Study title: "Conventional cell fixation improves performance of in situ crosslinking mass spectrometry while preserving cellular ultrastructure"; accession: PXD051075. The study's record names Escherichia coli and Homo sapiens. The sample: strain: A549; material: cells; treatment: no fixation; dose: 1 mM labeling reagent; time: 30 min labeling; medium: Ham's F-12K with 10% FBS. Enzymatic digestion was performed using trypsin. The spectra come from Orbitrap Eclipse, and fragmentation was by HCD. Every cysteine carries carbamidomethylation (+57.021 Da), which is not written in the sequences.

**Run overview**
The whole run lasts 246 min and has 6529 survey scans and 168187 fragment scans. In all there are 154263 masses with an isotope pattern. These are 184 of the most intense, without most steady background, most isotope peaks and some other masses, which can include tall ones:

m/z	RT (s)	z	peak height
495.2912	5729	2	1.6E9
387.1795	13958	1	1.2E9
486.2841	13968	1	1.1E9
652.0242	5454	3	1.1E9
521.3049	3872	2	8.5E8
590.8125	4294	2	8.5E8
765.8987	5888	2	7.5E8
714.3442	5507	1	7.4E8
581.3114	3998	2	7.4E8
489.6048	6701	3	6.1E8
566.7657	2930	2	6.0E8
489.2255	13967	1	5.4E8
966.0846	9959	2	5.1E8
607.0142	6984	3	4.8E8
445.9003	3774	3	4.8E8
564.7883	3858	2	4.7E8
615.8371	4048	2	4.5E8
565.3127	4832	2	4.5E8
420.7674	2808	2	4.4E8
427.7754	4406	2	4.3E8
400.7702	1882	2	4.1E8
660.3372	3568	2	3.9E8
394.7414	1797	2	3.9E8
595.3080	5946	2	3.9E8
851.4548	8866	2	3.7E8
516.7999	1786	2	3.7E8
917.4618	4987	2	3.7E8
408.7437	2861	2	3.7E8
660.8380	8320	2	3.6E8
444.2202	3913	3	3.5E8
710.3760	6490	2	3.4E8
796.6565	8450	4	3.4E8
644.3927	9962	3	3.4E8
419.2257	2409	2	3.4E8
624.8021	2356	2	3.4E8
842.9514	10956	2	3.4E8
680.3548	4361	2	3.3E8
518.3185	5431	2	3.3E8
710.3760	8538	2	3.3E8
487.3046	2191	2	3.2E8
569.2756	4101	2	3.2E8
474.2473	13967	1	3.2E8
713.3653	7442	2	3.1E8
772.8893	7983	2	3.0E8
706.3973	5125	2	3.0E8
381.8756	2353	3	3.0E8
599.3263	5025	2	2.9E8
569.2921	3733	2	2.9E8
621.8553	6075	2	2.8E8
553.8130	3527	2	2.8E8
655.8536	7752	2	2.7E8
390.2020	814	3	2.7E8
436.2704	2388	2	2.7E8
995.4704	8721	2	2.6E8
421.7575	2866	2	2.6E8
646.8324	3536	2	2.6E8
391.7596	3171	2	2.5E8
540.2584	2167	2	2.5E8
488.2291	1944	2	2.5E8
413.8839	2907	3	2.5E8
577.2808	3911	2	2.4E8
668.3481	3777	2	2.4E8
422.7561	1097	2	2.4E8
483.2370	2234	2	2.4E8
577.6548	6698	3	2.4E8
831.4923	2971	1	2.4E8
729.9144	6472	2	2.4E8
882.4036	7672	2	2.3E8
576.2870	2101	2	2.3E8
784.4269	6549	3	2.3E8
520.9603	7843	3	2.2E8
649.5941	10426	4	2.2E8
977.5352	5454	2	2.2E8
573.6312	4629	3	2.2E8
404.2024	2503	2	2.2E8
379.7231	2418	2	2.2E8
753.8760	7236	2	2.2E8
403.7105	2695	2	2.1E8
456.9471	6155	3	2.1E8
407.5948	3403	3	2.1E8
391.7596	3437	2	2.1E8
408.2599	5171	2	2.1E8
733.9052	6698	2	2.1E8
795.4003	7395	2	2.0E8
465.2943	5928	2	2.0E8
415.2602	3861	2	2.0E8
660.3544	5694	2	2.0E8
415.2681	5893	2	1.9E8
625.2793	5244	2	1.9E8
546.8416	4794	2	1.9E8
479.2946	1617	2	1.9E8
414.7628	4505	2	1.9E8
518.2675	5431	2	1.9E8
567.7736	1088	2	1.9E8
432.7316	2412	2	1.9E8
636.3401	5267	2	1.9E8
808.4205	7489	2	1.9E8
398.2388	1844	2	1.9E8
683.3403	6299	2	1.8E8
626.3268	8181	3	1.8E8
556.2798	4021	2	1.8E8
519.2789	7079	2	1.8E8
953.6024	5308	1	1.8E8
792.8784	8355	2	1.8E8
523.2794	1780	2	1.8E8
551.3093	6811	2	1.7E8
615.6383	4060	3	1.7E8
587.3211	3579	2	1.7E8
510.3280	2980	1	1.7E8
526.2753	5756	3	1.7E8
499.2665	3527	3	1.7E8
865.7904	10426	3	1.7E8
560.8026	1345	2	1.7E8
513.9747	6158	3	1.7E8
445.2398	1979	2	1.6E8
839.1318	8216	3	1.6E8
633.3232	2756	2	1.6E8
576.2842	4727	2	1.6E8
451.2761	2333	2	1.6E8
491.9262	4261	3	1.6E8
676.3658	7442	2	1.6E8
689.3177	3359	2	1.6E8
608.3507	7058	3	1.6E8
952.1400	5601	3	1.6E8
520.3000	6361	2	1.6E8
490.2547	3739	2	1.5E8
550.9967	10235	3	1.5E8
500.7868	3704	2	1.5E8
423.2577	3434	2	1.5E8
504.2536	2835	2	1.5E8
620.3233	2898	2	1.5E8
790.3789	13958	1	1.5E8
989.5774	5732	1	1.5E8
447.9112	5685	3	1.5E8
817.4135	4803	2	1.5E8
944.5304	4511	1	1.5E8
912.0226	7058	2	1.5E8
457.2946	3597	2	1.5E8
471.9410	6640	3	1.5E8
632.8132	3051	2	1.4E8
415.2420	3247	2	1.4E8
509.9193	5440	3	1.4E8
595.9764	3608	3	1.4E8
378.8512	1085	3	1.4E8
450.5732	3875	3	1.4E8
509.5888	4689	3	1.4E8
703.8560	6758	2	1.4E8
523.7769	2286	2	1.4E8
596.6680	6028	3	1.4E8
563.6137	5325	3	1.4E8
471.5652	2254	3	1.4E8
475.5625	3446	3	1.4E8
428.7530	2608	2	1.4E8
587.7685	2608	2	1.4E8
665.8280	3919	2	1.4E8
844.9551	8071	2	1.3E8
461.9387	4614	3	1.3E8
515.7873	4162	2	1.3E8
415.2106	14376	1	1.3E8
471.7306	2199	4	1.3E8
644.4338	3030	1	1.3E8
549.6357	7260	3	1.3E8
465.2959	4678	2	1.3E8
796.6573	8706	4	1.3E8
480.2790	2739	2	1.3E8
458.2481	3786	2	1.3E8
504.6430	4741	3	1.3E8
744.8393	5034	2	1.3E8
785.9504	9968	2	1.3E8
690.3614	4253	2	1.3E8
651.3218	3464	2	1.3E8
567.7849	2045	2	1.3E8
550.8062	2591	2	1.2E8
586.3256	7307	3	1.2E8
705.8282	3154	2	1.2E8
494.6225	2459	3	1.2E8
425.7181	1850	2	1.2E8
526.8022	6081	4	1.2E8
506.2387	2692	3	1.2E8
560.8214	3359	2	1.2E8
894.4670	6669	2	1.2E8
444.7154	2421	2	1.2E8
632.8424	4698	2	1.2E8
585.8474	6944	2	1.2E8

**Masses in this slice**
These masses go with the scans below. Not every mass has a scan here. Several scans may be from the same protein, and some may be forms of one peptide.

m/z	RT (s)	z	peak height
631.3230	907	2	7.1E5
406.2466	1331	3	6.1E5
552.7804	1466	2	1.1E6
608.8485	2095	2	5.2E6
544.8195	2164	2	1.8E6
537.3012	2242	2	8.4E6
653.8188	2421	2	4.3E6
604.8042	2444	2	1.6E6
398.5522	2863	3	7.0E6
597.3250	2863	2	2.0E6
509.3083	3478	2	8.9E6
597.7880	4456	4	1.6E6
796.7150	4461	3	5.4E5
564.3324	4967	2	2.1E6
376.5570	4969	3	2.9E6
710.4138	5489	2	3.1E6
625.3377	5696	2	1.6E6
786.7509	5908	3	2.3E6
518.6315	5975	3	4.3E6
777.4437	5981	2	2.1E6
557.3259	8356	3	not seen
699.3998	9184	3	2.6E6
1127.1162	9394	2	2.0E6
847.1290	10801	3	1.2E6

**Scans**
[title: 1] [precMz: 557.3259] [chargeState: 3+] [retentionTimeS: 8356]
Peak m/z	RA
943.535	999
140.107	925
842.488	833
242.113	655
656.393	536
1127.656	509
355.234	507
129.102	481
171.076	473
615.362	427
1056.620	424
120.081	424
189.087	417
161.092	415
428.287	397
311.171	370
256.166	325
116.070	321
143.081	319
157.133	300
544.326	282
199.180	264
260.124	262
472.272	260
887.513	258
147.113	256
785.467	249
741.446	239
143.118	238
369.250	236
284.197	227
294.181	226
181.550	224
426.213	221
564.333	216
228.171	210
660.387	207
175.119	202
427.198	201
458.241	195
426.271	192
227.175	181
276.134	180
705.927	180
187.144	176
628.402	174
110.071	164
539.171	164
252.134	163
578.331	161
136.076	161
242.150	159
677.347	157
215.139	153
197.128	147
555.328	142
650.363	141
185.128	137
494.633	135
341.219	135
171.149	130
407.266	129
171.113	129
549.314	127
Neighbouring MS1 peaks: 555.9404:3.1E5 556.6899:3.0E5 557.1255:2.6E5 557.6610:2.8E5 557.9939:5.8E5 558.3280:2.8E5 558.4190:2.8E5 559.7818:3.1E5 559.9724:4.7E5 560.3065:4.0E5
Proposed peptide: STAVK[+56.0262]ALTGGIAHLFK - 0.90
Protein: Dihydrolipoyl dehydrogenase, mitochondrial (DLD, P09622)
Ions assigned:
110.071  Imm-H
120.081  Imm-F
129.102  y(1)-H2O
143.118  int(AV-CO)
147.113  y(1)
157.133  int(AL-CO)
161.092  a(2)
171.076  b(2)-H2O
171.113  int(AV)
185.128  int(AL)
187.144  int(LT-CO)
189.087  b(2)
197.128  int(LT-H2O)
215.139  int(LT)
228.171  int(K[+56.0262]A-CO)
242.113  b(3)-H2O
242.150  int(GIA)
256.166  int(K[+56.0262]A)
260.124  b(3)
284.197  int(VK[+56.0262])
294.181  y(2)
355.234  int(AVK[+56.0262])
369.250  int(K[+56.0262]AL)
407.266  y(3)
426.271  int(AVK[+56.0262]A)
472.272  y(9)²⁺
494.633  y(14)³⁺
544.326  y(4)
555.328  y(11)-H2O²⁺
564.333  y(11)²⁺
615.362  y(5)
656.393  y(12)²⁺
705.927  y(13)²⁺
741.446  y(14)²⁺
785.467  y(7)
842.488  y(8)
943.535  y(9)
1056.620  y(10)
1127.656  y(11)

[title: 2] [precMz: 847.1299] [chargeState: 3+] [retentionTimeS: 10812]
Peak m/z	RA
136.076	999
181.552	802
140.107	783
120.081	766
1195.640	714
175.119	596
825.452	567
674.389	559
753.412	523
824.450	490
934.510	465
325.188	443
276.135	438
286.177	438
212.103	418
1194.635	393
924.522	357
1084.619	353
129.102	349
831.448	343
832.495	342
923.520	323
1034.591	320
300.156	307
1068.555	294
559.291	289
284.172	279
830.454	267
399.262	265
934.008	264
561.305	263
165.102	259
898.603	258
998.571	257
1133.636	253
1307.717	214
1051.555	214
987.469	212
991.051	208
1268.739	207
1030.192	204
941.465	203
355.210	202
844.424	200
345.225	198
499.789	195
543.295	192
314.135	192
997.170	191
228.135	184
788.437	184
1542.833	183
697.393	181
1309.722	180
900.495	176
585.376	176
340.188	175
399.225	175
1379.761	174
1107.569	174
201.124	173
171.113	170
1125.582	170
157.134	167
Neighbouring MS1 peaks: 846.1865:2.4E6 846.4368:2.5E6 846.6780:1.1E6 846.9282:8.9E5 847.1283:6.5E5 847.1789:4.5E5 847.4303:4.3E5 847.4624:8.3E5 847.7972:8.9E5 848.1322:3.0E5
Proposed peptide: FQTK[+56.0262]IPNIYAIGDVVAGPMLAHK - 0.90
Protein: Dihydrolipoyl dehydrogenase, mitochondrial (DLD, P09622)
Ions assigned:
120.081  Imm-F
129.102  y(1)-H2O
136.076  Imm-Y
228.135  int(VAG)
276.135  b(2)
284.172  y(2)
325.188  int(IPN)
340.188  y(6)-NH3²⁺
355.210  y(3)
399.262  int(TK[+56.0262]I)
499.789  b(8)²⁺
543.295  b(4)-H2O
559.291  int(PNIYA)
561.305  b(4)
674.389  b(5)
753.412  y(7)
824.450  y(8)
923.520  y(9)
924.522  y(9) 13C
998.571  b(8)
1194.635  y(12)
1307.717  y(13)

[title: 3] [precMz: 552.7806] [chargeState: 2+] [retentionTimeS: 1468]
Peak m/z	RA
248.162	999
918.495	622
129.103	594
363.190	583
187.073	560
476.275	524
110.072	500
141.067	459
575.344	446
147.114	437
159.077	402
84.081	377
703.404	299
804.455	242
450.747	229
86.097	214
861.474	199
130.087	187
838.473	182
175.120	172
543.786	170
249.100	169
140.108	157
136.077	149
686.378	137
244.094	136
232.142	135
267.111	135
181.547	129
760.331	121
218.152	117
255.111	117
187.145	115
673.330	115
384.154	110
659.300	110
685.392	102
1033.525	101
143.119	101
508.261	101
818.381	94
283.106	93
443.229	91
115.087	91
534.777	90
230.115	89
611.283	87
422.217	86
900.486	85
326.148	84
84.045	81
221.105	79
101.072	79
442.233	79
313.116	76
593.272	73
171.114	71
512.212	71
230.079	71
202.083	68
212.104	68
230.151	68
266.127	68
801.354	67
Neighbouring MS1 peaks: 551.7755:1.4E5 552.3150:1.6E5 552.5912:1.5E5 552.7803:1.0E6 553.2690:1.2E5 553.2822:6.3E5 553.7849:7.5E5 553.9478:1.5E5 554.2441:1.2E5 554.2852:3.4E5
Proposed peptide: ADGGTQVIDTK - 0.99
Protein: Dihydrolipoyl dehydrogenase, mitochondrial (DLD, P09622)
Ions assigned:
84.045  Imm-Q-NH3
84.081  Imm-K-NH3
86.097  Imm-L/I
101.072  Imm-Q
129.103  y(1)-H2O
130.087  y(1)-NH3
147.114  y(1)
159.077  a(2)
187.073  b(2)
212.104  int(TQ-H2O)
230.079  int(DGG)
230.115  int(TQ)
230.151  y(2)-H2O
244.094  b(3)
248.162  y(2)
283.106  b(4)-H2O
363.190  y(3)
384.154  b(5)-H2O
450.747  y(9)-H2O²⁺
476.275  y(4)
508.261  y(10)-H2O²⁺
512.212  b(6)-H2O
575.344  y(5)
611.283  b(7)-H2O
685.392  y(6)-H2O
686.378  y(6)-NH3
703.404  y(6)
804.455  y(7)
861.474  y(8)
900.486  y(9)-H2O
918.495  y(9)
1033.525  y(10)

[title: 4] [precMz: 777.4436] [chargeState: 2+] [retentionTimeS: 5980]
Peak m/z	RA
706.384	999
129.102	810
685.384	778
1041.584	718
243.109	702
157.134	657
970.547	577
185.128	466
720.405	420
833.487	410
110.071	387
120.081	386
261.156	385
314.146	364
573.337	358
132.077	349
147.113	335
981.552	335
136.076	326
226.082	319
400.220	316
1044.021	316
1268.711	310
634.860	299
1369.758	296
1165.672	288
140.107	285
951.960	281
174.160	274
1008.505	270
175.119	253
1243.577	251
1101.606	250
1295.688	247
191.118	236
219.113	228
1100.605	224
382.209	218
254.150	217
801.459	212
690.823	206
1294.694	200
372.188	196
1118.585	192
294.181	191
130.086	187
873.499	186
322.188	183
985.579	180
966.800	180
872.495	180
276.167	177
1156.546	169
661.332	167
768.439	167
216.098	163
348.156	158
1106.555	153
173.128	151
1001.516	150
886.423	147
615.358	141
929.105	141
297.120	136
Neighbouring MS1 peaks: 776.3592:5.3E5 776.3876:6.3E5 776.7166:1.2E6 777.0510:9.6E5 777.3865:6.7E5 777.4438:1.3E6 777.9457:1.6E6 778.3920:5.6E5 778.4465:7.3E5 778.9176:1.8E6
Proposed peptide: ALTGGIAHLFK[+56.0262]QNK - 0.90
Protein: Dihydrolipoyl dehydrogenase, mitochondrial (DLD, P09622)
Ions assigned:
110.071  Imm-H
120.081  Imm-F
129.102  y(1)-H2O
130.086  y(1)-NH3
147.113  y(1)
157.134  a(2)
185.128  b(2)
216.098  int(TGG)
243.109  int(QN)
261.156  y(2)
322.188  int(IAH)
372.188  y(3)-NH3
382.209  b(5)-H2O
400.220  b(5)
573.337  y(4)
634.860  y(11)²⁺
685.384  y(12)²⁺
720.405  y(5)
768.439  precursor-H2O²⁺
833.487  y(6)
970.547  y(7)
981.552  b(10)
1041.584  y(8)
1165.672  b(11)
1268.711  y(11)
1369.758  y(12)

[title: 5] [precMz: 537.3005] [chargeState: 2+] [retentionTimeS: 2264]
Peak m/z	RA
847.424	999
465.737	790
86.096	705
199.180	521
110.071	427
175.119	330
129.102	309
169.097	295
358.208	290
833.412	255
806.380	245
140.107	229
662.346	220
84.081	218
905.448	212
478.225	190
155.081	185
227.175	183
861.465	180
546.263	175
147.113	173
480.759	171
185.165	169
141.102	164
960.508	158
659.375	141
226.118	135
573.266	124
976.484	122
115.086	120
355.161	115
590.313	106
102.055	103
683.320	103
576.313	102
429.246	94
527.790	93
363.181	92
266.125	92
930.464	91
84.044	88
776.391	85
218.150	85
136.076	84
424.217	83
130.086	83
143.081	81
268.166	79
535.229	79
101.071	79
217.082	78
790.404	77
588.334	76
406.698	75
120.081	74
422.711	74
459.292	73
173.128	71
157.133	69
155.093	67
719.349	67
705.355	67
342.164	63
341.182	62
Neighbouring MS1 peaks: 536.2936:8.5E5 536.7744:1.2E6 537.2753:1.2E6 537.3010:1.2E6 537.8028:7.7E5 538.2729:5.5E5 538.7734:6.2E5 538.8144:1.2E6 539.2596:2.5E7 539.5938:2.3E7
Proposed peptide: ILGQK[+56.0262]STDR - 0.90
Protein: Dihydrolipoyl dehydrogenase, mitochondrial (DLD, P09622)
Ions assigned:
84.044  Imm-Q-NH3
86.096  Imm-L/I
101.071  Imm-Q
175.119  y(1)
199.180  a(2)
227.175  b(2)
424.217  y(7)²⁺
478.225  y(4)
480.759  y(8)²⁺
662.346  y(5)
790.404  y(6)
847.424  y(7)
960.508  y(8)

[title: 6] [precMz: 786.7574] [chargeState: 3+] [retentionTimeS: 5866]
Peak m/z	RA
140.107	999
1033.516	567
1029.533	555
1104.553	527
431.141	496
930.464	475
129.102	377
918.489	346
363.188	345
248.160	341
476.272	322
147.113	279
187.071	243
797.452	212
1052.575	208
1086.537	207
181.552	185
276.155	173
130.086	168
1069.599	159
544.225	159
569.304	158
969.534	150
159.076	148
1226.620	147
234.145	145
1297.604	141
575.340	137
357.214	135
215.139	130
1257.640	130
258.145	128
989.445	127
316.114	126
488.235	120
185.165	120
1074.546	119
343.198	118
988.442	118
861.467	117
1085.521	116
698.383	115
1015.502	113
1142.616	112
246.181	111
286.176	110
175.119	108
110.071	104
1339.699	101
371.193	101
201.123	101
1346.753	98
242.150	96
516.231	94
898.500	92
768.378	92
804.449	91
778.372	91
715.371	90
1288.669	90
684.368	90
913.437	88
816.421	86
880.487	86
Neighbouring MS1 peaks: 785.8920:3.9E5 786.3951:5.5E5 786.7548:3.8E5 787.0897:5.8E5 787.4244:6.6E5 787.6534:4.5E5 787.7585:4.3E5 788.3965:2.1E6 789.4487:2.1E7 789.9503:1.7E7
Compared with scan 3, this peptide measures about 1253.70 Da heavier. Recurring here: that scan's y(2), y(3), y(4), y(5), y(7), y(8), y(9) and y(10).
Proposed peptide: ITGK[+56.0262]NQVTATK[+56.0262]ADGGTQVIDTK - 0.65
Protein: Dihydrolipoyl dehydrogenase, mitochondrial (DLD, P09622), if the peptide is right
Ions assigned:
129.102  y(1)-H2O
130.086  y(1)-NH3
147.113  y(1)
215.139  b(2)
248.160  y(2)
343.198  y(6)-H2O²⁺
357.214  int(ATK[+56.0262])
363.188  y(3)
371.193  int(K[+56.0262]AD)
476.272  y(4)
575.340  y(5)
698.383  b(6)
797.452  b(7)
804.449  y(7)
861.467  y(8)
880.487  b(8)-H2O
898.500  b(8)
918.489  y(9)
969.534  b(9)
1015.502  y(10)-H2O
1033.516  y(10)
1052.575  b(10)-H2O
1086.537  y(11)-H2O
1104.553  y(11)
1288.669  y(12)

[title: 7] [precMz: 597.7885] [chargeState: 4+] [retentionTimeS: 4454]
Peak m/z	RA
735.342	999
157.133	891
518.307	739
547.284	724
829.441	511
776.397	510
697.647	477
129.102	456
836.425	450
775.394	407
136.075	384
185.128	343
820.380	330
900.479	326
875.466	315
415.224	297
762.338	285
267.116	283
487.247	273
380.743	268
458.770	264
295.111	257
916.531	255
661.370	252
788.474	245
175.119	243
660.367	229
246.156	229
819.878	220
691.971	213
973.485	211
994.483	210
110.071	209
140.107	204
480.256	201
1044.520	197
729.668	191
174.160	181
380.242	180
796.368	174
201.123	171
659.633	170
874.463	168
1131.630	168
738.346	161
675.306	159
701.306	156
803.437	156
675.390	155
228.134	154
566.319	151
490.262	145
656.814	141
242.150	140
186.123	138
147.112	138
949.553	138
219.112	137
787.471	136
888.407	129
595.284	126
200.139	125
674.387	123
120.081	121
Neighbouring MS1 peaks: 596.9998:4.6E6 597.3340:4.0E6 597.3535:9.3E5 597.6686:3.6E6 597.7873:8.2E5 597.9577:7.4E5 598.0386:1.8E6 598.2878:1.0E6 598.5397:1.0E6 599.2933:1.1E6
Proposed peptide: ALLNNSHYYHMAHGK[+56.0262]DFASR - 0.90
Protein: Dihydrolipoyl dehydrogenase, mitochondrial (DLD, P09622)
Ions assigned:
110.071  Imm-H
120.081  Imm-F
136.075  Imm-Y
157.133  a(2)
175.119  y(1)
185.128  b(2)
480.256  y(4)
487.247  y(8)²⁺
595.284  y(5)
656.814  y(11)²⁺
659.633  y(16)³⁺
697.647  y(17)³⁺
735.342  y(18)³⁺
738.346  y(12)²⁺
796.368  b(14)-H2O²⁺
819.878  y(13)²⁺
820.380  y(13)²⁺ 13C
836.425  y(7)
888.407  y(14)²⁺
973.485  y(8)
1044.520  y(9)

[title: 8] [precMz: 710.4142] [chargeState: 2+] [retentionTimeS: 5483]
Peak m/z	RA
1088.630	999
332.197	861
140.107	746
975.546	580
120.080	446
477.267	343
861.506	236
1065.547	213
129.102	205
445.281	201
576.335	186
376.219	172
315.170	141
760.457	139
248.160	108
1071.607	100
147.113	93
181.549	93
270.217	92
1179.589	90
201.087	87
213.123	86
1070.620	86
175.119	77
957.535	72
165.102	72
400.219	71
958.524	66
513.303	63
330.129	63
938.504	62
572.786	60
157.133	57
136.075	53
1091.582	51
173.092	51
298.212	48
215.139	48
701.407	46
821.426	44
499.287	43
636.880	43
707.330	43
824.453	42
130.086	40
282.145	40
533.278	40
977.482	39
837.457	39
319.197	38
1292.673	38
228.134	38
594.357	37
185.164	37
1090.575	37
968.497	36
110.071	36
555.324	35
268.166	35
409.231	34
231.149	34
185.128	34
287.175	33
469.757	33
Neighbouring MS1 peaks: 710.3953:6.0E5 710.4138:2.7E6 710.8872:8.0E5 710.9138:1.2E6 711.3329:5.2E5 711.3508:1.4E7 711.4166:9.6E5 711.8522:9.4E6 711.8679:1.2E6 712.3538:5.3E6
Proposed peptide: FK[+56.0262]LNTK[+56.0262]VTGATK - 0.90
Protein: Dihydrolipoyl dehydrogenase, mitochondrial (DLD, P09622)
Ions assigned:
120.080  Imm-F
129.102  y(1)-H2O
130.086  y(1)-NH3
147.113  y(1)
173.092  int(AT)
228.134  int(LN)
248.160  y(2)
270.217  int(K[+56.0262]L-CO)
298.212  int(K[+56.0262]L)
315.170  b(2)-NH3
319.197  y(3)
332.197  b(2)
376.219  y(4)
400.219  int(NTK[+56.0262])
445.281  b(3)
477.267  y(5)
499.287  int(NTK[+56.0262]V)
513.303  int(K[+56.0262]LNT)
576.335  y(6)
636.880  y(11)²⁺
701.407  precursor-H2O²⁺
760.457  y(7)
861.506  y(8)
957.535  y(9)-H2O
958.524  y(9)-NH3
975.546  y(9)
1070.620  y(10)-H2O
1071.607  y(10)-NH3
1088.630  y(10)

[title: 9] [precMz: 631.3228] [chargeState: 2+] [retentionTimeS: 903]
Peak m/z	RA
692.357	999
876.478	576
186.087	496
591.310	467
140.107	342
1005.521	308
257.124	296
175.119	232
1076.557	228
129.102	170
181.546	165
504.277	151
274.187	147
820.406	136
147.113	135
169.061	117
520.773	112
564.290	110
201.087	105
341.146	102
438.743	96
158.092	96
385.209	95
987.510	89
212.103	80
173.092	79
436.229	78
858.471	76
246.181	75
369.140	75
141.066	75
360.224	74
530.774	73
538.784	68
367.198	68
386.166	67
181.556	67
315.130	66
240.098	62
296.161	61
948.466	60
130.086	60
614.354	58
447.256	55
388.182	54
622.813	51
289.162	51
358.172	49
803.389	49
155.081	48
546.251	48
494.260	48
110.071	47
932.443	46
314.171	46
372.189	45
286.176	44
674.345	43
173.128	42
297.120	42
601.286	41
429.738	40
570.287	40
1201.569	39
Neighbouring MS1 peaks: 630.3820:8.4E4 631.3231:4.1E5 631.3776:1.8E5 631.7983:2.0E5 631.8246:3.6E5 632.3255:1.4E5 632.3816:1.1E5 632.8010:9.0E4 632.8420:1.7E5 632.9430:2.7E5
Proposed peptide: ANAEK[+56.0262]TSGSNVK - 0.90
Protein: ATP synthase F(1) complex subunit epsilon, mitochondrial (ATP5F1E, P56381)
Ions assigned:
129.102  y(1)-H2O
130.086  y(1)-NH3
147.113  y(1)
158.092  a(2)
169.061  b(2)-NH3
173.092  int(AE-CO)
186.087  b(2)
201.087  int(AE)
240.098  b(3)-NH3
246.181  y(2)
257.124  b(3)
286.176  int(K[+56.0262]T)
296.161  y(6)²⁺
297.120  int(NAE-H2O)
314.171  int(EK[+56.0262])
315.130  int(NAE)
358.172  a(4)
360.224  y(3)
367.198  int(AEK[+56.0262]-H2O)
369.140  b(4)-NH3
385.209  int(AEK[+56.0262])
386.166  b(4)
429.738  y(8)-H2O²⁺
438.743  y(8)²⁺
447.256  y(4)
494.260  y(9)-H2O²⁺
504.277  y(5)
538.784  y(10)²⁺
570.287  b(5)
591.310  y(6)
622.813  precursor-NH3²⁺
674.345  y(7)-H2O
692.357  y(7)
858.471  y(8)-H2O
876.478  y(8)
987.510  y(9)-H2O
1005.521  y(9)
1076.557  y(10)

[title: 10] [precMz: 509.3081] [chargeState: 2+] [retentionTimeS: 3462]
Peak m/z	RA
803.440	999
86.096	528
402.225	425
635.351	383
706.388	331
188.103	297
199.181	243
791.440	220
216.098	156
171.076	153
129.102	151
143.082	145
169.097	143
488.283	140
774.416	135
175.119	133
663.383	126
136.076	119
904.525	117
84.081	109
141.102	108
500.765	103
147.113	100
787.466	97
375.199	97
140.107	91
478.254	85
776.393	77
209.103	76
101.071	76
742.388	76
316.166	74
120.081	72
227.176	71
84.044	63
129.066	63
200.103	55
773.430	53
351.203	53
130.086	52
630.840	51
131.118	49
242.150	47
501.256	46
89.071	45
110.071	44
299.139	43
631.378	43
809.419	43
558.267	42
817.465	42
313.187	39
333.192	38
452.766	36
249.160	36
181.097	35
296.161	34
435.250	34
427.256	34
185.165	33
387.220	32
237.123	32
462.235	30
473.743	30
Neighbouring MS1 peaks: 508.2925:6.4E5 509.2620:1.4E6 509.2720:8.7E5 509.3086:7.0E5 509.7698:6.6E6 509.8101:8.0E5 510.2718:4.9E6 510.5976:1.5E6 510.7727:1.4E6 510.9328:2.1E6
Proposed peptide: ILQK[+56.0262]QGFK - 0.90
Protein: Dihydrolipoyl dehydrogenase, mitochondrial (DLD, P09622)
Ions assigned:
84.044  Imm-Q-NH3
84.081  Imm-K-NH3
86.096  Imm-L/I
101.071  Imm-Q
120.081  Imm-F
129.102  y(1)-H2O
130.086  y(1)-NH3
147.113  y(1)
199.181  a(2)
227.176  b(2)
333.192  y(3)-H2O
351.203  y(3)
452.766  y(7)²⁺
462.235  y(4)-NH3
663.383  y(5)
774.416  y(6)-NH3
791.440  y(6)
904.525  y(7)

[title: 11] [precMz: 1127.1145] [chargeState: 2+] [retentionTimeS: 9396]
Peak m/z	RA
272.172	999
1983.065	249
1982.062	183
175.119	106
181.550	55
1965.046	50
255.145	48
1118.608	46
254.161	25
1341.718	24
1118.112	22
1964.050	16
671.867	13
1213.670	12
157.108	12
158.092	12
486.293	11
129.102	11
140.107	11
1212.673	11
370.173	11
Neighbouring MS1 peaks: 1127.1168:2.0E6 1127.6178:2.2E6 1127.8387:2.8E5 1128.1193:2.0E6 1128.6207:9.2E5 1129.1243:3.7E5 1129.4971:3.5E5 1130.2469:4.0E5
Proposed peptide: RPFTK[+56.0262]NLGLEELGIELDPR - 0.35
Protein: Dihydrolipoyl dehydrogenase, mitochondrial (DLD, P09622), if the peptide is right
Ions assigned:
157.108  y(1)-H2O
158.092  y(1)-NH3
175.119  y(1)
254.161  b(2)
255.145  y(2)-NH3
272.172  y(2)
370.173  y(3)-NH3
1118.112  precursor-H2O²⁺
1118.608  precursor-NH3²⁺
1212.673  b(10)
1213.670  b(10) 13C
1341.718  b(11)
1964.050  b(17)-H2O
1965.046  b(17)-NH3
1982.062  b(17)
1983.065  b(17) 13C

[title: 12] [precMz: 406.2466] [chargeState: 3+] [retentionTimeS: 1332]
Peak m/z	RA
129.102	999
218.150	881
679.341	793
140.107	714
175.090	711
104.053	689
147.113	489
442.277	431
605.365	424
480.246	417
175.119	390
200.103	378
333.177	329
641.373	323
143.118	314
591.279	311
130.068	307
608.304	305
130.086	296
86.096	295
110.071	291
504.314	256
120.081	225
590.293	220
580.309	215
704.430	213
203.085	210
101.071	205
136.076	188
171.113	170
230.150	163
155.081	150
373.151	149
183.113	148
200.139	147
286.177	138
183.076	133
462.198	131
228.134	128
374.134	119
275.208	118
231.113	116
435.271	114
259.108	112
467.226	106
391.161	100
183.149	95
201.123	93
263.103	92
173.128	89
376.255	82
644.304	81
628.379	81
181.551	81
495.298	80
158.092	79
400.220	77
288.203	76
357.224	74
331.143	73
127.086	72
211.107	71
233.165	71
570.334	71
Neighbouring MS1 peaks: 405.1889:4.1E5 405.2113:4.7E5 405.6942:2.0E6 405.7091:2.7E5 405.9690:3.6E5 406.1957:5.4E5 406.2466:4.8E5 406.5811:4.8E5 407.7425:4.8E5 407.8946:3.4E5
Proposed peptide: LNTK[+56.0262]VTGATKK - 0.85
Protein: Dihydrolipoyl dehydrogenase, mitochondrial (DLD, P09622)
Ions assigned:
86.096  Imm-L/I
129.102  y(1)-H2O
130.086  y(1)-NH3
147.113  y(1)
200.139  a(2)
211.107  b(2)-NH3
228.134  b(2)
275.208  y(2)
376.255  y(3)
495.298  y(9)²⁺
504.314  y(5)
605.365  y(6)
704.430  y(7)

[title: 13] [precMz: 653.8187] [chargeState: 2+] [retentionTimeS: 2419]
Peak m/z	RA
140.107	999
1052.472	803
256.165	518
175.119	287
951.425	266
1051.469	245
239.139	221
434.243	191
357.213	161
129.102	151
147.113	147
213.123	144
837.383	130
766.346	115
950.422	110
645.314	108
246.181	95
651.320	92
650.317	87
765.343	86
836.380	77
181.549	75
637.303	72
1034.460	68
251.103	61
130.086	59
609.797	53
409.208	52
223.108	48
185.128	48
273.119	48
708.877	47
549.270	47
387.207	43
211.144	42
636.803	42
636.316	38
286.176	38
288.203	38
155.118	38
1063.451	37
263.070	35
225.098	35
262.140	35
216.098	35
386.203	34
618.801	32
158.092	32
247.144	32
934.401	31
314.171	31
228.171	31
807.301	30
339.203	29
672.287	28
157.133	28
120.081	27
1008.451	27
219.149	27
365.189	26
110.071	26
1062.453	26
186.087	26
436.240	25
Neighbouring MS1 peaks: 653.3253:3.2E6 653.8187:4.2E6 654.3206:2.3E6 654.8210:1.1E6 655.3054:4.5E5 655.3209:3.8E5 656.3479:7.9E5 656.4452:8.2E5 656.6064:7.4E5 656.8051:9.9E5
Proposed peptide: AK[+56.0262]TNADTDGMVK - 0.90
Protein: Dihydrolipoyl dehydrogenase, mitochondrial (DLD, P09622)
Ions assigned:
129.102  y(1)-H2O
130.086  y(1)-NH3
147.113  y(1)
228.171  a(2)
239.139  b(2)-NH3
246.181  y(2)
256.165  b(2)
339.203  b(3)-H2O
357.213  b(3)
434.243  y(4)
549.270  y(5)
650.317  y(6)
765.343  y(7)
836.380  y(8)
950.422  y(9)
1051.469  y(10)

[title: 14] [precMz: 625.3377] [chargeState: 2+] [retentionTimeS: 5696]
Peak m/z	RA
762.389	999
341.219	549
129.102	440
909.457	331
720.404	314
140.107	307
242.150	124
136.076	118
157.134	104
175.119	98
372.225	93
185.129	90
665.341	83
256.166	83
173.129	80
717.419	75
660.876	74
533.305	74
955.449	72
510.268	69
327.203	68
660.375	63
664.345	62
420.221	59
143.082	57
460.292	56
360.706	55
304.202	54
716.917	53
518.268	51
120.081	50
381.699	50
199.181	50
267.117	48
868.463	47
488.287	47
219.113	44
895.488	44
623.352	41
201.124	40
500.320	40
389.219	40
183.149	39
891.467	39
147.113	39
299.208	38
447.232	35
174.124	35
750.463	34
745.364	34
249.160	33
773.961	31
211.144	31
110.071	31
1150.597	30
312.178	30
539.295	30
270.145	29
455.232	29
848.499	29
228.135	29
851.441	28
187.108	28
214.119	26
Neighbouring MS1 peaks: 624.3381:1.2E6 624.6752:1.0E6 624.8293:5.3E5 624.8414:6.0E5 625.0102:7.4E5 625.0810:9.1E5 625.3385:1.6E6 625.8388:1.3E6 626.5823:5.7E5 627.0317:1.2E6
Proposed peptide: VGK[+56.0262]FPFAANSR - 0.90
Protein: Dihydrolipoyl dehydrogenase, mitochondrial (DLD, P09622)
Ions assigned:
120.081  Imm-F
129.102  a(2)
143.082  int(AA)
175.119  y(1)
219.113  int(FA)
242.150  int(GK[+56.0262])
341.219  b(3)
381.699  y(7)²⁺
389.219  int(GK[+56.0262]F)
447.232  y(4)
455.232  y(8)²⁺
460.292  a(4)
488.287  b(4)
518.268  y(5)
665.341  y(6)
745.364  y(7)-NH3
762.389  y(7)
909.457  y(8)
1150.597  y(10)

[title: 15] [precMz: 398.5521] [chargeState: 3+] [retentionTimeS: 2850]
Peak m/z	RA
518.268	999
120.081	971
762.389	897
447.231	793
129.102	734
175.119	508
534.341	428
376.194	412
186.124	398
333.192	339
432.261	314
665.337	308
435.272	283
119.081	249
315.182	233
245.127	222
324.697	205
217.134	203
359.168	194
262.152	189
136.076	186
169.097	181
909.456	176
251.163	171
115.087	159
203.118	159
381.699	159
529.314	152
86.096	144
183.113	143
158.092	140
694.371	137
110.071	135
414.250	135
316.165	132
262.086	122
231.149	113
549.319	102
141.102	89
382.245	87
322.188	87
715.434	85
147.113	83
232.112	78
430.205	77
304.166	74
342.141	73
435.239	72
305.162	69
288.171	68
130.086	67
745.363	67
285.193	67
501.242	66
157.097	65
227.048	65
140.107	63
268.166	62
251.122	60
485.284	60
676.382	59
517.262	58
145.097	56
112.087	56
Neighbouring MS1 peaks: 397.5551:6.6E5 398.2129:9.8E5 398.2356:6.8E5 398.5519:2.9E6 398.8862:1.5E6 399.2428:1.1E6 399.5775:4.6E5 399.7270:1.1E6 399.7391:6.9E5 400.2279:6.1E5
Relative to scan 14, this peptide measures about 56.03 Da lighter. The peaks in common include scan 14's y(1), y(4), y(5), y(6), y(7), y(7)²⁺ and y(8). Moved by the same mass: scan 14's b(3) to 285.193, b(4) to 432.261.
Proposed peptide: VGKFPFAANSR - 0.99
Protein: Dihydrolipoyl dehydrogenase, mitochondrial (DLD, P09622)
Ions assigned:
112.087  Imm-R-NH3
120.081  Imm-F
129.102  a(2)
157.097  b(2)
158.092  y(1)-NH3
175.119  y(1)
186.124  int(GK)
245.127  y(2)-NH3
251.122  y(5)-NH3²⁺
262.152  y(2)
268.166  b(3)-NH3
285.193  b(3)
316.165  int(PFA)
333.192  int(GKF)
359.168  y(3)-NH3
376.194  y(3)
381.699  y(7)²⁺
414.250  b(4)-H2O
430.205  y(4)-NH3
432.261  b(4)
447.231  y(4)
501.242  y(5)-NH3
518.268  y(5)
529.314  b(5)
665.337  y(6)
676.382  b(6)
745.363  y(7)-NH3
762.389  y(7)
909.456  y(8)

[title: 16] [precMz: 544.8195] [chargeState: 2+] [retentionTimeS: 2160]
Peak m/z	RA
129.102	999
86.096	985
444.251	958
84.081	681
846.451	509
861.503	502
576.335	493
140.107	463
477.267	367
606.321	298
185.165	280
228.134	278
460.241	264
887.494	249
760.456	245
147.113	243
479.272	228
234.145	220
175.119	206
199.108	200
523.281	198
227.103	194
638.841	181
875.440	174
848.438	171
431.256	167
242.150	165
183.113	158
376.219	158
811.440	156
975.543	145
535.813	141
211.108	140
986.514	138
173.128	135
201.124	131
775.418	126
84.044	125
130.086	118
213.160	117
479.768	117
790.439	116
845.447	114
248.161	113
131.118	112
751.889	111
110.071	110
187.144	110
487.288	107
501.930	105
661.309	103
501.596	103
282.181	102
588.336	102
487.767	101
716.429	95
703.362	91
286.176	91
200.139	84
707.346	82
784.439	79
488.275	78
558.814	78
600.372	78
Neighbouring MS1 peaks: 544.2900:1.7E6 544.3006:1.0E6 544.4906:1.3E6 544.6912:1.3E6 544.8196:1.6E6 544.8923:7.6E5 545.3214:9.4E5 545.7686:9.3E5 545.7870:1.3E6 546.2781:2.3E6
Against scan 12, this peptide measures about 128.09 Da lighter. Shared peaks include scan 12's b(2) and y(1). Shifted by that mass, divided by the ion's charge: that scan's y(3) to 248.161 (y(2) here), y(5) to 376.219 (y(4) here), y(6) to 477.267 (y(5) here), y(7) to 576.335 (y(6) here), y(9)²⁺ to 431.256 (y(8)²⁺ here).
Proposed peptide: LNTK[+56.0262]VTGATK - 0.90
Protein: Dihydrolipoyl dehydrogenase, mitochondrial (DLD, P09622)
Ions assigned:
84.081  Imm-K-NH3
86.096  Imm-L/I
129.102  y(1)-H2O
130.086  y(1)-NH3
147.113  y(1)
200.139  a(2)
211.108  b(2)-NH3
228.134  b(2)
248.161  y(2)
376.219  y(4)
431.256  y(8)²⁺
460.241  y(5)-NH3
477.267  y(5)
479.272  y(9)-H2O²⁺
479.768  y(9)-NH3²⁺
488.275  y(9)²⁺
535.813  precursor-H2O²⁺
576.335  y(6)
760.456  y(7)
861.503  y(8)
975.543  y(9)

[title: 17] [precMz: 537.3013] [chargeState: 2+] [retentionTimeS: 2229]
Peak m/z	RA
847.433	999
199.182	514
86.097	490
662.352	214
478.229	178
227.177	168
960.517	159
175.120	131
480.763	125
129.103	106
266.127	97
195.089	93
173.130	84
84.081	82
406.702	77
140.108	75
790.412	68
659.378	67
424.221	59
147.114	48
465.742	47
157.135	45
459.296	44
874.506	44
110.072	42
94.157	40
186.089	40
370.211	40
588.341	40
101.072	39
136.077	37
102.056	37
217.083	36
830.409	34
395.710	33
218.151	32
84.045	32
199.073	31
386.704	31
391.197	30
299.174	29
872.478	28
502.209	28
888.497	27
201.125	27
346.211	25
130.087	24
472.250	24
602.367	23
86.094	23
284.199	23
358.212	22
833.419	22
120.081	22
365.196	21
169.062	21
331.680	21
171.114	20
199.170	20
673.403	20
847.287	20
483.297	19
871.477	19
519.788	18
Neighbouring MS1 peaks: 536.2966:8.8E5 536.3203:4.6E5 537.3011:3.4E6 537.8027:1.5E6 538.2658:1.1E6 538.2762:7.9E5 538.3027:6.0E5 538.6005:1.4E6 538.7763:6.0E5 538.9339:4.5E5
The same precursor as scan 5. Recurring here: scan 5's y(1), y(4), y(5), y(6), y(7), y(7)²⁺, y(8) and y(8)²⁺.
Proposed peptide: ILGQK[+56.0262]STDR - 0.90
Protein: Dihydrolipoyl dehydrogenase, mitochondrial (DLD, P09622)
Ions assigned:
84.045  Imm-Q-NH3
86.097  Imm-L/I
101.072  Imm-Q
171.114  int(LG)
175.120  y(1)
186.089  int(GQ)
199.073  int(TD-H2O)
199.182  a(2)
217.083  int(TD)
227.177  b(2)
284.199  b(3)
299.174  int(LGQ)
331.680  y(5)²⁺
370.211  int(GQK[+56.0262])
386.704  y(6)-H2O²⁺
391.197  y(3)
395.710  y(6)²⁺
424.221  y(7)²⁺
472.250  y(8)-NH3²⁺
478.229  y(4)
480.763  y(8)²⁺
483.297  int(LGQK[+56.0262])
662.352  y(5)
790.412  y(6)
830.409  y(7)-NH3
847.433  y(7)
960.517  y(8)

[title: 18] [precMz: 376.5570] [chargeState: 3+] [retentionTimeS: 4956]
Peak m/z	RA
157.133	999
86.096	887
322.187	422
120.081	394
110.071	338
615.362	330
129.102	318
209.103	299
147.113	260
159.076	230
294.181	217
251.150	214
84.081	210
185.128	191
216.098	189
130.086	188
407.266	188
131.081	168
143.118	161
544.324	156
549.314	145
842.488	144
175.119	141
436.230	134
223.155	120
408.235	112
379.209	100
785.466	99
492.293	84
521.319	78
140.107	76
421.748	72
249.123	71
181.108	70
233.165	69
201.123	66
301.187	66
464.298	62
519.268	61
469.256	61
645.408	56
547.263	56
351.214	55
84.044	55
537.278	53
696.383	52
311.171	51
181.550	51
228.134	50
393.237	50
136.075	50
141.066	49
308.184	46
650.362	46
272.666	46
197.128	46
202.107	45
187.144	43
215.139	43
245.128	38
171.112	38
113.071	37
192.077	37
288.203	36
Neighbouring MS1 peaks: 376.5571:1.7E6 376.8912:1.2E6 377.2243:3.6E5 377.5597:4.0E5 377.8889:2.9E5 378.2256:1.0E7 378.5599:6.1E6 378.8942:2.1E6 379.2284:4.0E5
Compared with scan 4, this peptide measures about 426.22 Da lighter. Recurring here: scan 4's b(2) and y(1). Shifted by that mass: that scan's y(5) to 294.181 (y(2) here), y(6) to 407.266 (y(3) here), y(7) to 544.324 (y(4) here), y(8) to 615.362 (y(5) here), y(11) to 842.488 (y(8) here).
Proposed peptide: ALTGGIAHLFK - 0.99
Protein: Dihydrolipoyl dehydrogenase, mitochondrial (DLD, P09622)
Ions assigned:
84.081  Imm-K-NH3
86.096  Imm-L/I
110.071  Imm-H
120.081  Imm-F
129.102  y(1)-H2O
130.086  y(1)-NH3
131.081  int(TG-CO)
141.066  int(TG-H2O)
143.118  int(GI-CO)
147.113  y(1)
157.133  a(2)
159.076  int(TG)
171.112  int(GI)
181.108  int(AH-CO)
185.128  b(2)
187.144  int(LT-CO)
197.128  int(LT-H2O)
209.103  int(AH)
215.139  int(LT)
216.098  int(TGG)
223.155  int(HL-CO)
228.134  int(GGI)
251.150  int(HL)
272.666  y(4)²⁺
294.181  y(2)
308.184  y(5)²⁺
322.187  int(IAH)
379.209  int(GIAH)
393.237  y(7)²⁺
407.266  y(3)
421.748  y(8)²⁺
469.256  int(AHLF)
544.324  y(4)
615.362  y(5)
785.466  y(7)
842.488  y(8)

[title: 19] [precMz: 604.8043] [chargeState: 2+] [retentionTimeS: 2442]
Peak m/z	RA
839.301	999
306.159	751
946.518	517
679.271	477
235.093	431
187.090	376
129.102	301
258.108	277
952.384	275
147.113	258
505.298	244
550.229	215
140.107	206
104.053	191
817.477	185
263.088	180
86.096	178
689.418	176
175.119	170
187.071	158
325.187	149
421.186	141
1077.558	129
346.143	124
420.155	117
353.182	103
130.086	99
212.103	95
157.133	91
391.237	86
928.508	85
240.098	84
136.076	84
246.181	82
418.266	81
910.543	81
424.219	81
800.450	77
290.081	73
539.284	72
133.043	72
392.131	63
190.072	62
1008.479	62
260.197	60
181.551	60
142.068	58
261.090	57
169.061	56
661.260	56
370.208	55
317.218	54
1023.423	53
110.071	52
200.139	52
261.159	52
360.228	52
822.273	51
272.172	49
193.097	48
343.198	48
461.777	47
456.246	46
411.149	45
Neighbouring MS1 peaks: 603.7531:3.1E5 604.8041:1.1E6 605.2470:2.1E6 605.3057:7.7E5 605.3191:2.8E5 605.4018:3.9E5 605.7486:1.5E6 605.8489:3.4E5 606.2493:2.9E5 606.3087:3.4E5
Proposed peptide: MMEQK[+56.0262]STAVK - 0.90
Protein: Dihydrolipoyl dehydrogenase, mitochondrial (DLD, P09622)
Ions assigned:
104.053  Imm-M
129.102  y(1)-H2O
130.086  y(1)-NH3
147.113  y(1)
235.093  a(2)
246.181  y(2)
263.088  b(2)
317.218  y(3)
392.131  b(3)
418.266  y(4)
505.298  y(5)
539.284  y(9)²⁺
689.418  y(6)
800.450  y(7)-NH3
817.477  y(7)
928.508  y(8)-H2O
946.518  y(8)
1077.558  y(9)

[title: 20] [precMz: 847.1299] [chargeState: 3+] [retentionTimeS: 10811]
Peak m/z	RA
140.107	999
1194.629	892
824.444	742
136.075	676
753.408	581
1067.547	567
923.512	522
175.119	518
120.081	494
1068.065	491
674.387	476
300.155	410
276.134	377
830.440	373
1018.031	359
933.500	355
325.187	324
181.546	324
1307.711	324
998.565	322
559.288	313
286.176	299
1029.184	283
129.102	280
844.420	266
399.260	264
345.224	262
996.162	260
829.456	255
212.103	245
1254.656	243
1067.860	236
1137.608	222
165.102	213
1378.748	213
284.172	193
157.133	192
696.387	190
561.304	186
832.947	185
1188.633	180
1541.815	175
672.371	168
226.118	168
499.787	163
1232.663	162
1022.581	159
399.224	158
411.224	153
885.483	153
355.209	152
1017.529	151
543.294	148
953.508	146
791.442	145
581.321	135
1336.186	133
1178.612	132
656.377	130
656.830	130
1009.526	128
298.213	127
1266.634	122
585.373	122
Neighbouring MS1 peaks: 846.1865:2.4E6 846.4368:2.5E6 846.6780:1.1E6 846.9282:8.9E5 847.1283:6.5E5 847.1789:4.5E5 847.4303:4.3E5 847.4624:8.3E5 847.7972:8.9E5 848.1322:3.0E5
The same precursor as scan 2 and at about the same time. Recurring here: that scan's b(8)²⁺, y(2), y(3), y(7), y(8), y(9), y(12) and y(13).
Proposed peptide: FQTK[+56.0262]IPNIYAIGDVVAGPMLAHK - 0.60
Protein: Dihydrolipoyl dehydrogenase, mitochondrial (DLD, P09622), if the peptide is right
Ions assigned:
120.081  Imm-F
129.102  y(1)-H2O
136.075  Imm-Y
212.103  int(PN)
226.118  int(AGP)
276.134  b(2)
284.172  y(2)
286.176  int(TK[+56.0262])
298.213  int(K[+56.0262]I)
325.187  int(IPN)
355.209  y(3)
399.260  int(TK[+56.0262]I)
499.787  b(8)²⁺
543.294  b(4)-H2O
559.288  int(PNIYA)
561.304  b(4)
581.321  b(9)²⁺
656.377  b(5)-H2O
672.371  int(PNIYAI)
674.387  b(5)
696.387  y(6)
753.408  y(7)
824.444  y(8)
885.483  b(7)
923.512  y(9)
933.500  y(18)²⁺
998.565  b(8)
1022.581  y(10)
1137.608  y(11)
1188.633  b(22)-NH3²⁺
1194.629  y(12)
1232.663  b(10)
1307.711  y(13)
1378.748  y(14)
1541.815  y(15)

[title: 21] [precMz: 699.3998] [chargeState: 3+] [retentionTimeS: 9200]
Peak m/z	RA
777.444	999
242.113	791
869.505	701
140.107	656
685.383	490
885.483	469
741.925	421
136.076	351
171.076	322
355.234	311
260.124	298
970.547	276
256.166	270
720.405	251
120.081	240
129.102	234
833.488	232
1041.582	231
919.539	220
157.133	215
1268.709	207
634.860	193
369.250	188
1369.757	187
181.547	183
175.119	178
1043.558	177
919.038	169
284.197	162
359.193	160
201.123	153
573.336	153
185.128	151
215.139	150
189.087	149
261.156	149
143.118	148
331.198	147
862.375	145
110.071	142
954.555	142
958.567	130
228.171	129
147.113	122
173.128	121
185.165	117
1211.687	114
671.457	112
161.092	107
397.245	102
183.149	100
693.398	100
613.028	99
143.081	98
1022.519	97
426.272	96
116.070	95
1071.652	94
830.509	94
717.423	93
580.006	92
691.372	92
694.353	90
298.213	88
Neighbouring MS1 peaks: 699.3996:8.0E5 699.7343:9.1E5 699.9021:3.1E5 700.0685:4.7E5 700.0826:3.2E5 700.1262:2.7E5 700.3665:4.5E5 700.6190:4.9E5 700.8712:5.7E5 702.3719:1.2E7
Relative to scan 1, the neutral mass is about 426.22 Da heavier. The peaks in common include scan 1's b(2), b(3) and y(1). Moved by the same mass: that scan's y(2) to 720.405 (y(5) here), y(3) to 833.488 (y(6) here), y(4) to 970.547 (y(7) here), y(5) to 1041.582 (y(8) here), y(7) to 1211.687 (y(10) here).
Proposed peptide: STAVK[+56.0262]ALTGGIAHLFK[+56.0262]QNK - 0.90
Protein: Dihydrolipoyl dehydrogenase, mitochondrial (DLD, P09622)
Ions assigned:
110.071  Imm-H
120.081  Imm-F
129.102  y(1)-H2O
147.113  y(1)
157.133  int(AL-CO)
161.092  a(2)
171.076  b(2)-H2O
185.128  int(AL)
189.087  b(2)
215.139  int(LT)
228.171  int(K[+56.0262]A-CO)
242.113  b(3)-H2O
256.166  int(K[+56.0262]A)
260.124  b(3)
261.156  y(2)
284.197  int(VK[+56.0262])
331.198  a(4)
355.234  int(AVK[+56.0262])
359.193  b(4)
369.250  int(K[+56.0262]AL)
426.272  int(AVK[+56.0262]A)
573.336  y(4)
613.028  y(16)³⁺
634.860  y(11)²⁺
685.383  y(12)²⁺
693.398  precursor-H2O³⁺
720.405  y(5)
741.925  y(13)²⁺
777.444  y(14)²⁺
833.488  y(6)
869.505  y(15)²⁺
919.038  y(16)²⁺
919.539  y(16)²⁺ 13C
954.555  y(17)²⁺
970.547  y(7)
1041.582  y(8)
1211.687  y(10)
1268.709  y(11)
1369.757  y(12)

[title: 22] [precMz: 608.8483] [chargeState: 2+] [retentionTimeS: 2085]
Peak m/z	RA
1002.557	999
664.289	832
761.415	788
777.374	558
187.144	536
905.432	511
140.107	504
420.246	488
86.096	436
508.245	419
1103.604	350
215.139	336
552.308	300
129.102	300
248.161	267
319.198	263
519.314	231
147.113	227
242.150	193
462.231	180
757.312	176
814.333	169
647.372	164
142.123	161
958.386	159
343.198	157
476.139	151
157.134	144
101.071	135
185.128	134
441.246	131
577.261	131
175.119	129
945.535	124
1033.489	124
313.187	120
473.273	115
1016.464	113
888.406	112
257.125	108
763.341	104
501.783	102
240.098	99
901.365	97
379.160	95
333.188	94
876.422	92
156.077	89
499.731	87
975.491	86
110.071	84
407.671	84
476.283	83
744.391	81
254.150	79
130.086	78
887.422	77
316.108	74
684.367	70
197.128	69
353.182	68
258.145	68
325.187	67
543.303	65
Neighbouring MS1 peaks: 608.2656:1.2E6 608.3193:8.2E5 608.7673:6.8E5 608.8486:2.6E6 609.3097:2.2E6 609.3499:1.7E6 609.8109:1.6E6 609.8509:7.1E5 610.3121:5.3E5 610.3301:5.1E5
Proposed peptide: ITGK[+56.0262]NQVTATK - 0.90
Protein: Dihydrolipoyl dehydrogenase, mitochondrial (DLD, P09622)
Ions assigned:
86.096  Imm-L/I
101.071  Imm-Q
129.102  y(1)-H2O
130.086  y(1)-NH3
147.113  y(1)
187.144  a(2)
197.128  b(2)-H2O
215.139  b(2)
242.150  int(GK[+56.0262])
248.161  y(2)
254.150  b(3)-H2O
319.198  y(3)
325.187  int(TGK[+56.0262]-H2O)
343.198  int(TGK[+56.0262])
420.246  y(4)
473.273  y(8)²⁺
501.783  y(9)²⁺
519.314  y(5)
543.303  y(10)-H2O²⁺
552.308  y(10)²⁺
647.372  y(6)
744.391  y(7)-NH3
761.415  y(7)
945.535  y(8)
1002.557  y(9)
1103.604  y(10)

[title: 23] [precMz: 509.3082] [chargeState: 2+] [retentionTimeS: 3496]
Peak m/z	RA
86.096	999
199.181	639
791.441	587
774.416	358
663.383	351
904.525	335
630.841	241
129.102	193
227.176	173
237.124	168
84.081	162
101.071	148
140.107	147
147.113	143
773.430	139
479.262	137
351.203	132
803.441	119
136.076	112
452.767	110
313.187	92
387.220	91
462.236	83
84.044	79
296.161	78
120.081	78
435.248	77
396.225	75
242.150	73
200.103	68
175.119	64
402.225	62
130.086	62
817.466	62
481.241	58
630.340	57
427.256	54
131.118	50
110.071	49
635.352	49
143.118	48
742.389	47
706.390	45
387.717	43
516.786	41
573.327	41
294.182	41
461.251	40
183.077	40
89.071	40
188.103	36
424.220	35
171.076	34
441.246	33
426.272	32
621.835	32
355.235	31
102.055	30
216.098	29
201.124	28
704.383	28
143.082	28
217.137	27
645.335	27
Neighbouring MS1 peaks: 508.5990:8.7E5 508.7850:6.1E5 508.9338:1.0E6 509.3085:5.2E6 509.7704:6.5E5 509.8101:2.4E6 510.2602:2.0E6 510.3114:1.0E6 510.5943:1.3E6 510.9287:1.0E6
Same precursor as scan 10. The peaks in common include that scan's b(2), y(1), y(3), y(5), y(6), y(7) and y(7)²⁺.
Proposed peptide: ILQK[+56.0262]QGFK - 0.90
Protein: Dihydrolipoyl dehydrogenase, mitochondrial (DLD, P09622)
Ions assigned:
84.044  Imm-Q-NH3
84.081  Imm-K-NH3
86.096  Imm-L/I
101.071  Imm-Q
120.081  Imm-F
129.102  y(1)-H2O
130.086  y(1)-NH3
147.113  y(1)
199.181  a(2)
227.176  b(2)
242.150  int(LQ)
294.182  y(2)
313.187  int(QK[+56.0262])
351.203  y(3)
355.235  b(3)
396.225  y(6)²⁺
426.272  int(LQK[+56.0262])
441.246  int(QK[+56.0262]Q)
452.767  y(7)²⁺
461.251  y(4)-H2O
462.236  y(4)-NH3
479.262  y(4)
663.383  y(5)
774.416  y(6)-NH3
791.441  y(6)
904.525  y(7)

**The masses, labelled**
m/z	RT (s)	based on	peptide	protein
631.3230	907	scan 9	ANAEK[+56.0262]TSGSNVK	ATP5F1E
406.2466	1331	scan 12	LNTK[+56.0262]VTGATKK	DLD
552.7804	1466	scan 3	ADGGTQVIDTK	DLD
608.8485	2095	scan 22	ITGK[+56.0262]NQVTATK	DLD
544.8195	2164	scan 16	LNTK[+56.0262]VTGATK	DLD
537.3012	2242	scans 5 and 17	ILGQK[+56.0262]STDR	DLD
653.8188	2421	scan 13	AK[+56.0262]TNADTDGMVK	DLD
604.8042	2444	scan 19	MMEQK[+56.0262]STAVK	DLD
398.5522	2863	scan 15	VGKFPFAANSR	DLD
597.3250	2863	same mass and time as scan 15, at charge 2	VGKFPFAANSR	DLD
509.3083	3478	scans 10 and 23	ILQK[+56.0262]QGFK	DLD
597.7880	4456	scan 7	ALLNNSHYYHMAHGK[+56.0262]DFASR	DLD
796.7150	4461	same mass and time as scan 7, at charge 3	ALLNNSHYYHMAHGK[+56.0262]DFASR	DLD
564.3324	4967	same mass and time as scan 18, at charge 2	ALTGGIAHLFK	DLD
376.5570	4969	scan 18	ALTGGIAHLFK	DLD
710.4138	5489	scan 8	FK[+56.0262]LNTK[+56.0262]VTGATK	DLD
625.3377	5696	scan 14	VGK[+56.0262]FPFAANSR	DLD
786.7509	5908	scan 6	ITGK[+56.0262]NQVTATK[+56.0262]ADGGTQVIDTK (uncertain)	DLD, if the peptide is right
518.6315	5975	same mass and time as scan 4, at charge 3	ALTGGIAHLFK[+56.0262]QNK	DLD
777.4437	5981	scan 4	ALTGGIAHLFK[+56.0262]QNK	DLD
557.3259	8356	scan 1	STAVK[+56.0262]ALTGGIAHLFK	DLD
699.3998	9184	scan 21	STAVK[+56.0262]ALTGGIAHLFK[+56.0262]QNK	DLD
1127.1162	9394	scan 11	RPFTK[+56.0262]NLGLEELGIELDPR (only a guess)	DLD, if the peptide is right
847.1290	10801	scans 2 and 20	FQTK[+56.0262]IPNIYAIGDVVAGPMLAHK	DLD

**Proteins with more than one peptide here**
- Scans 1, 2, 3, 4, 5, 7, 8, 10, 12, 13, 14, 15, 16, 17, 18, 19, 21, 22 and 23: 16 peptides of Dihydrolipoyl dehydrogenase, mitochondrial (DLD, P09622). These scans cover residues 90-109, 123-146, 156-177, 264-284, 343-365 and 418-449 of its 509 residues. Scans 6, 11 and 20 may belong here too.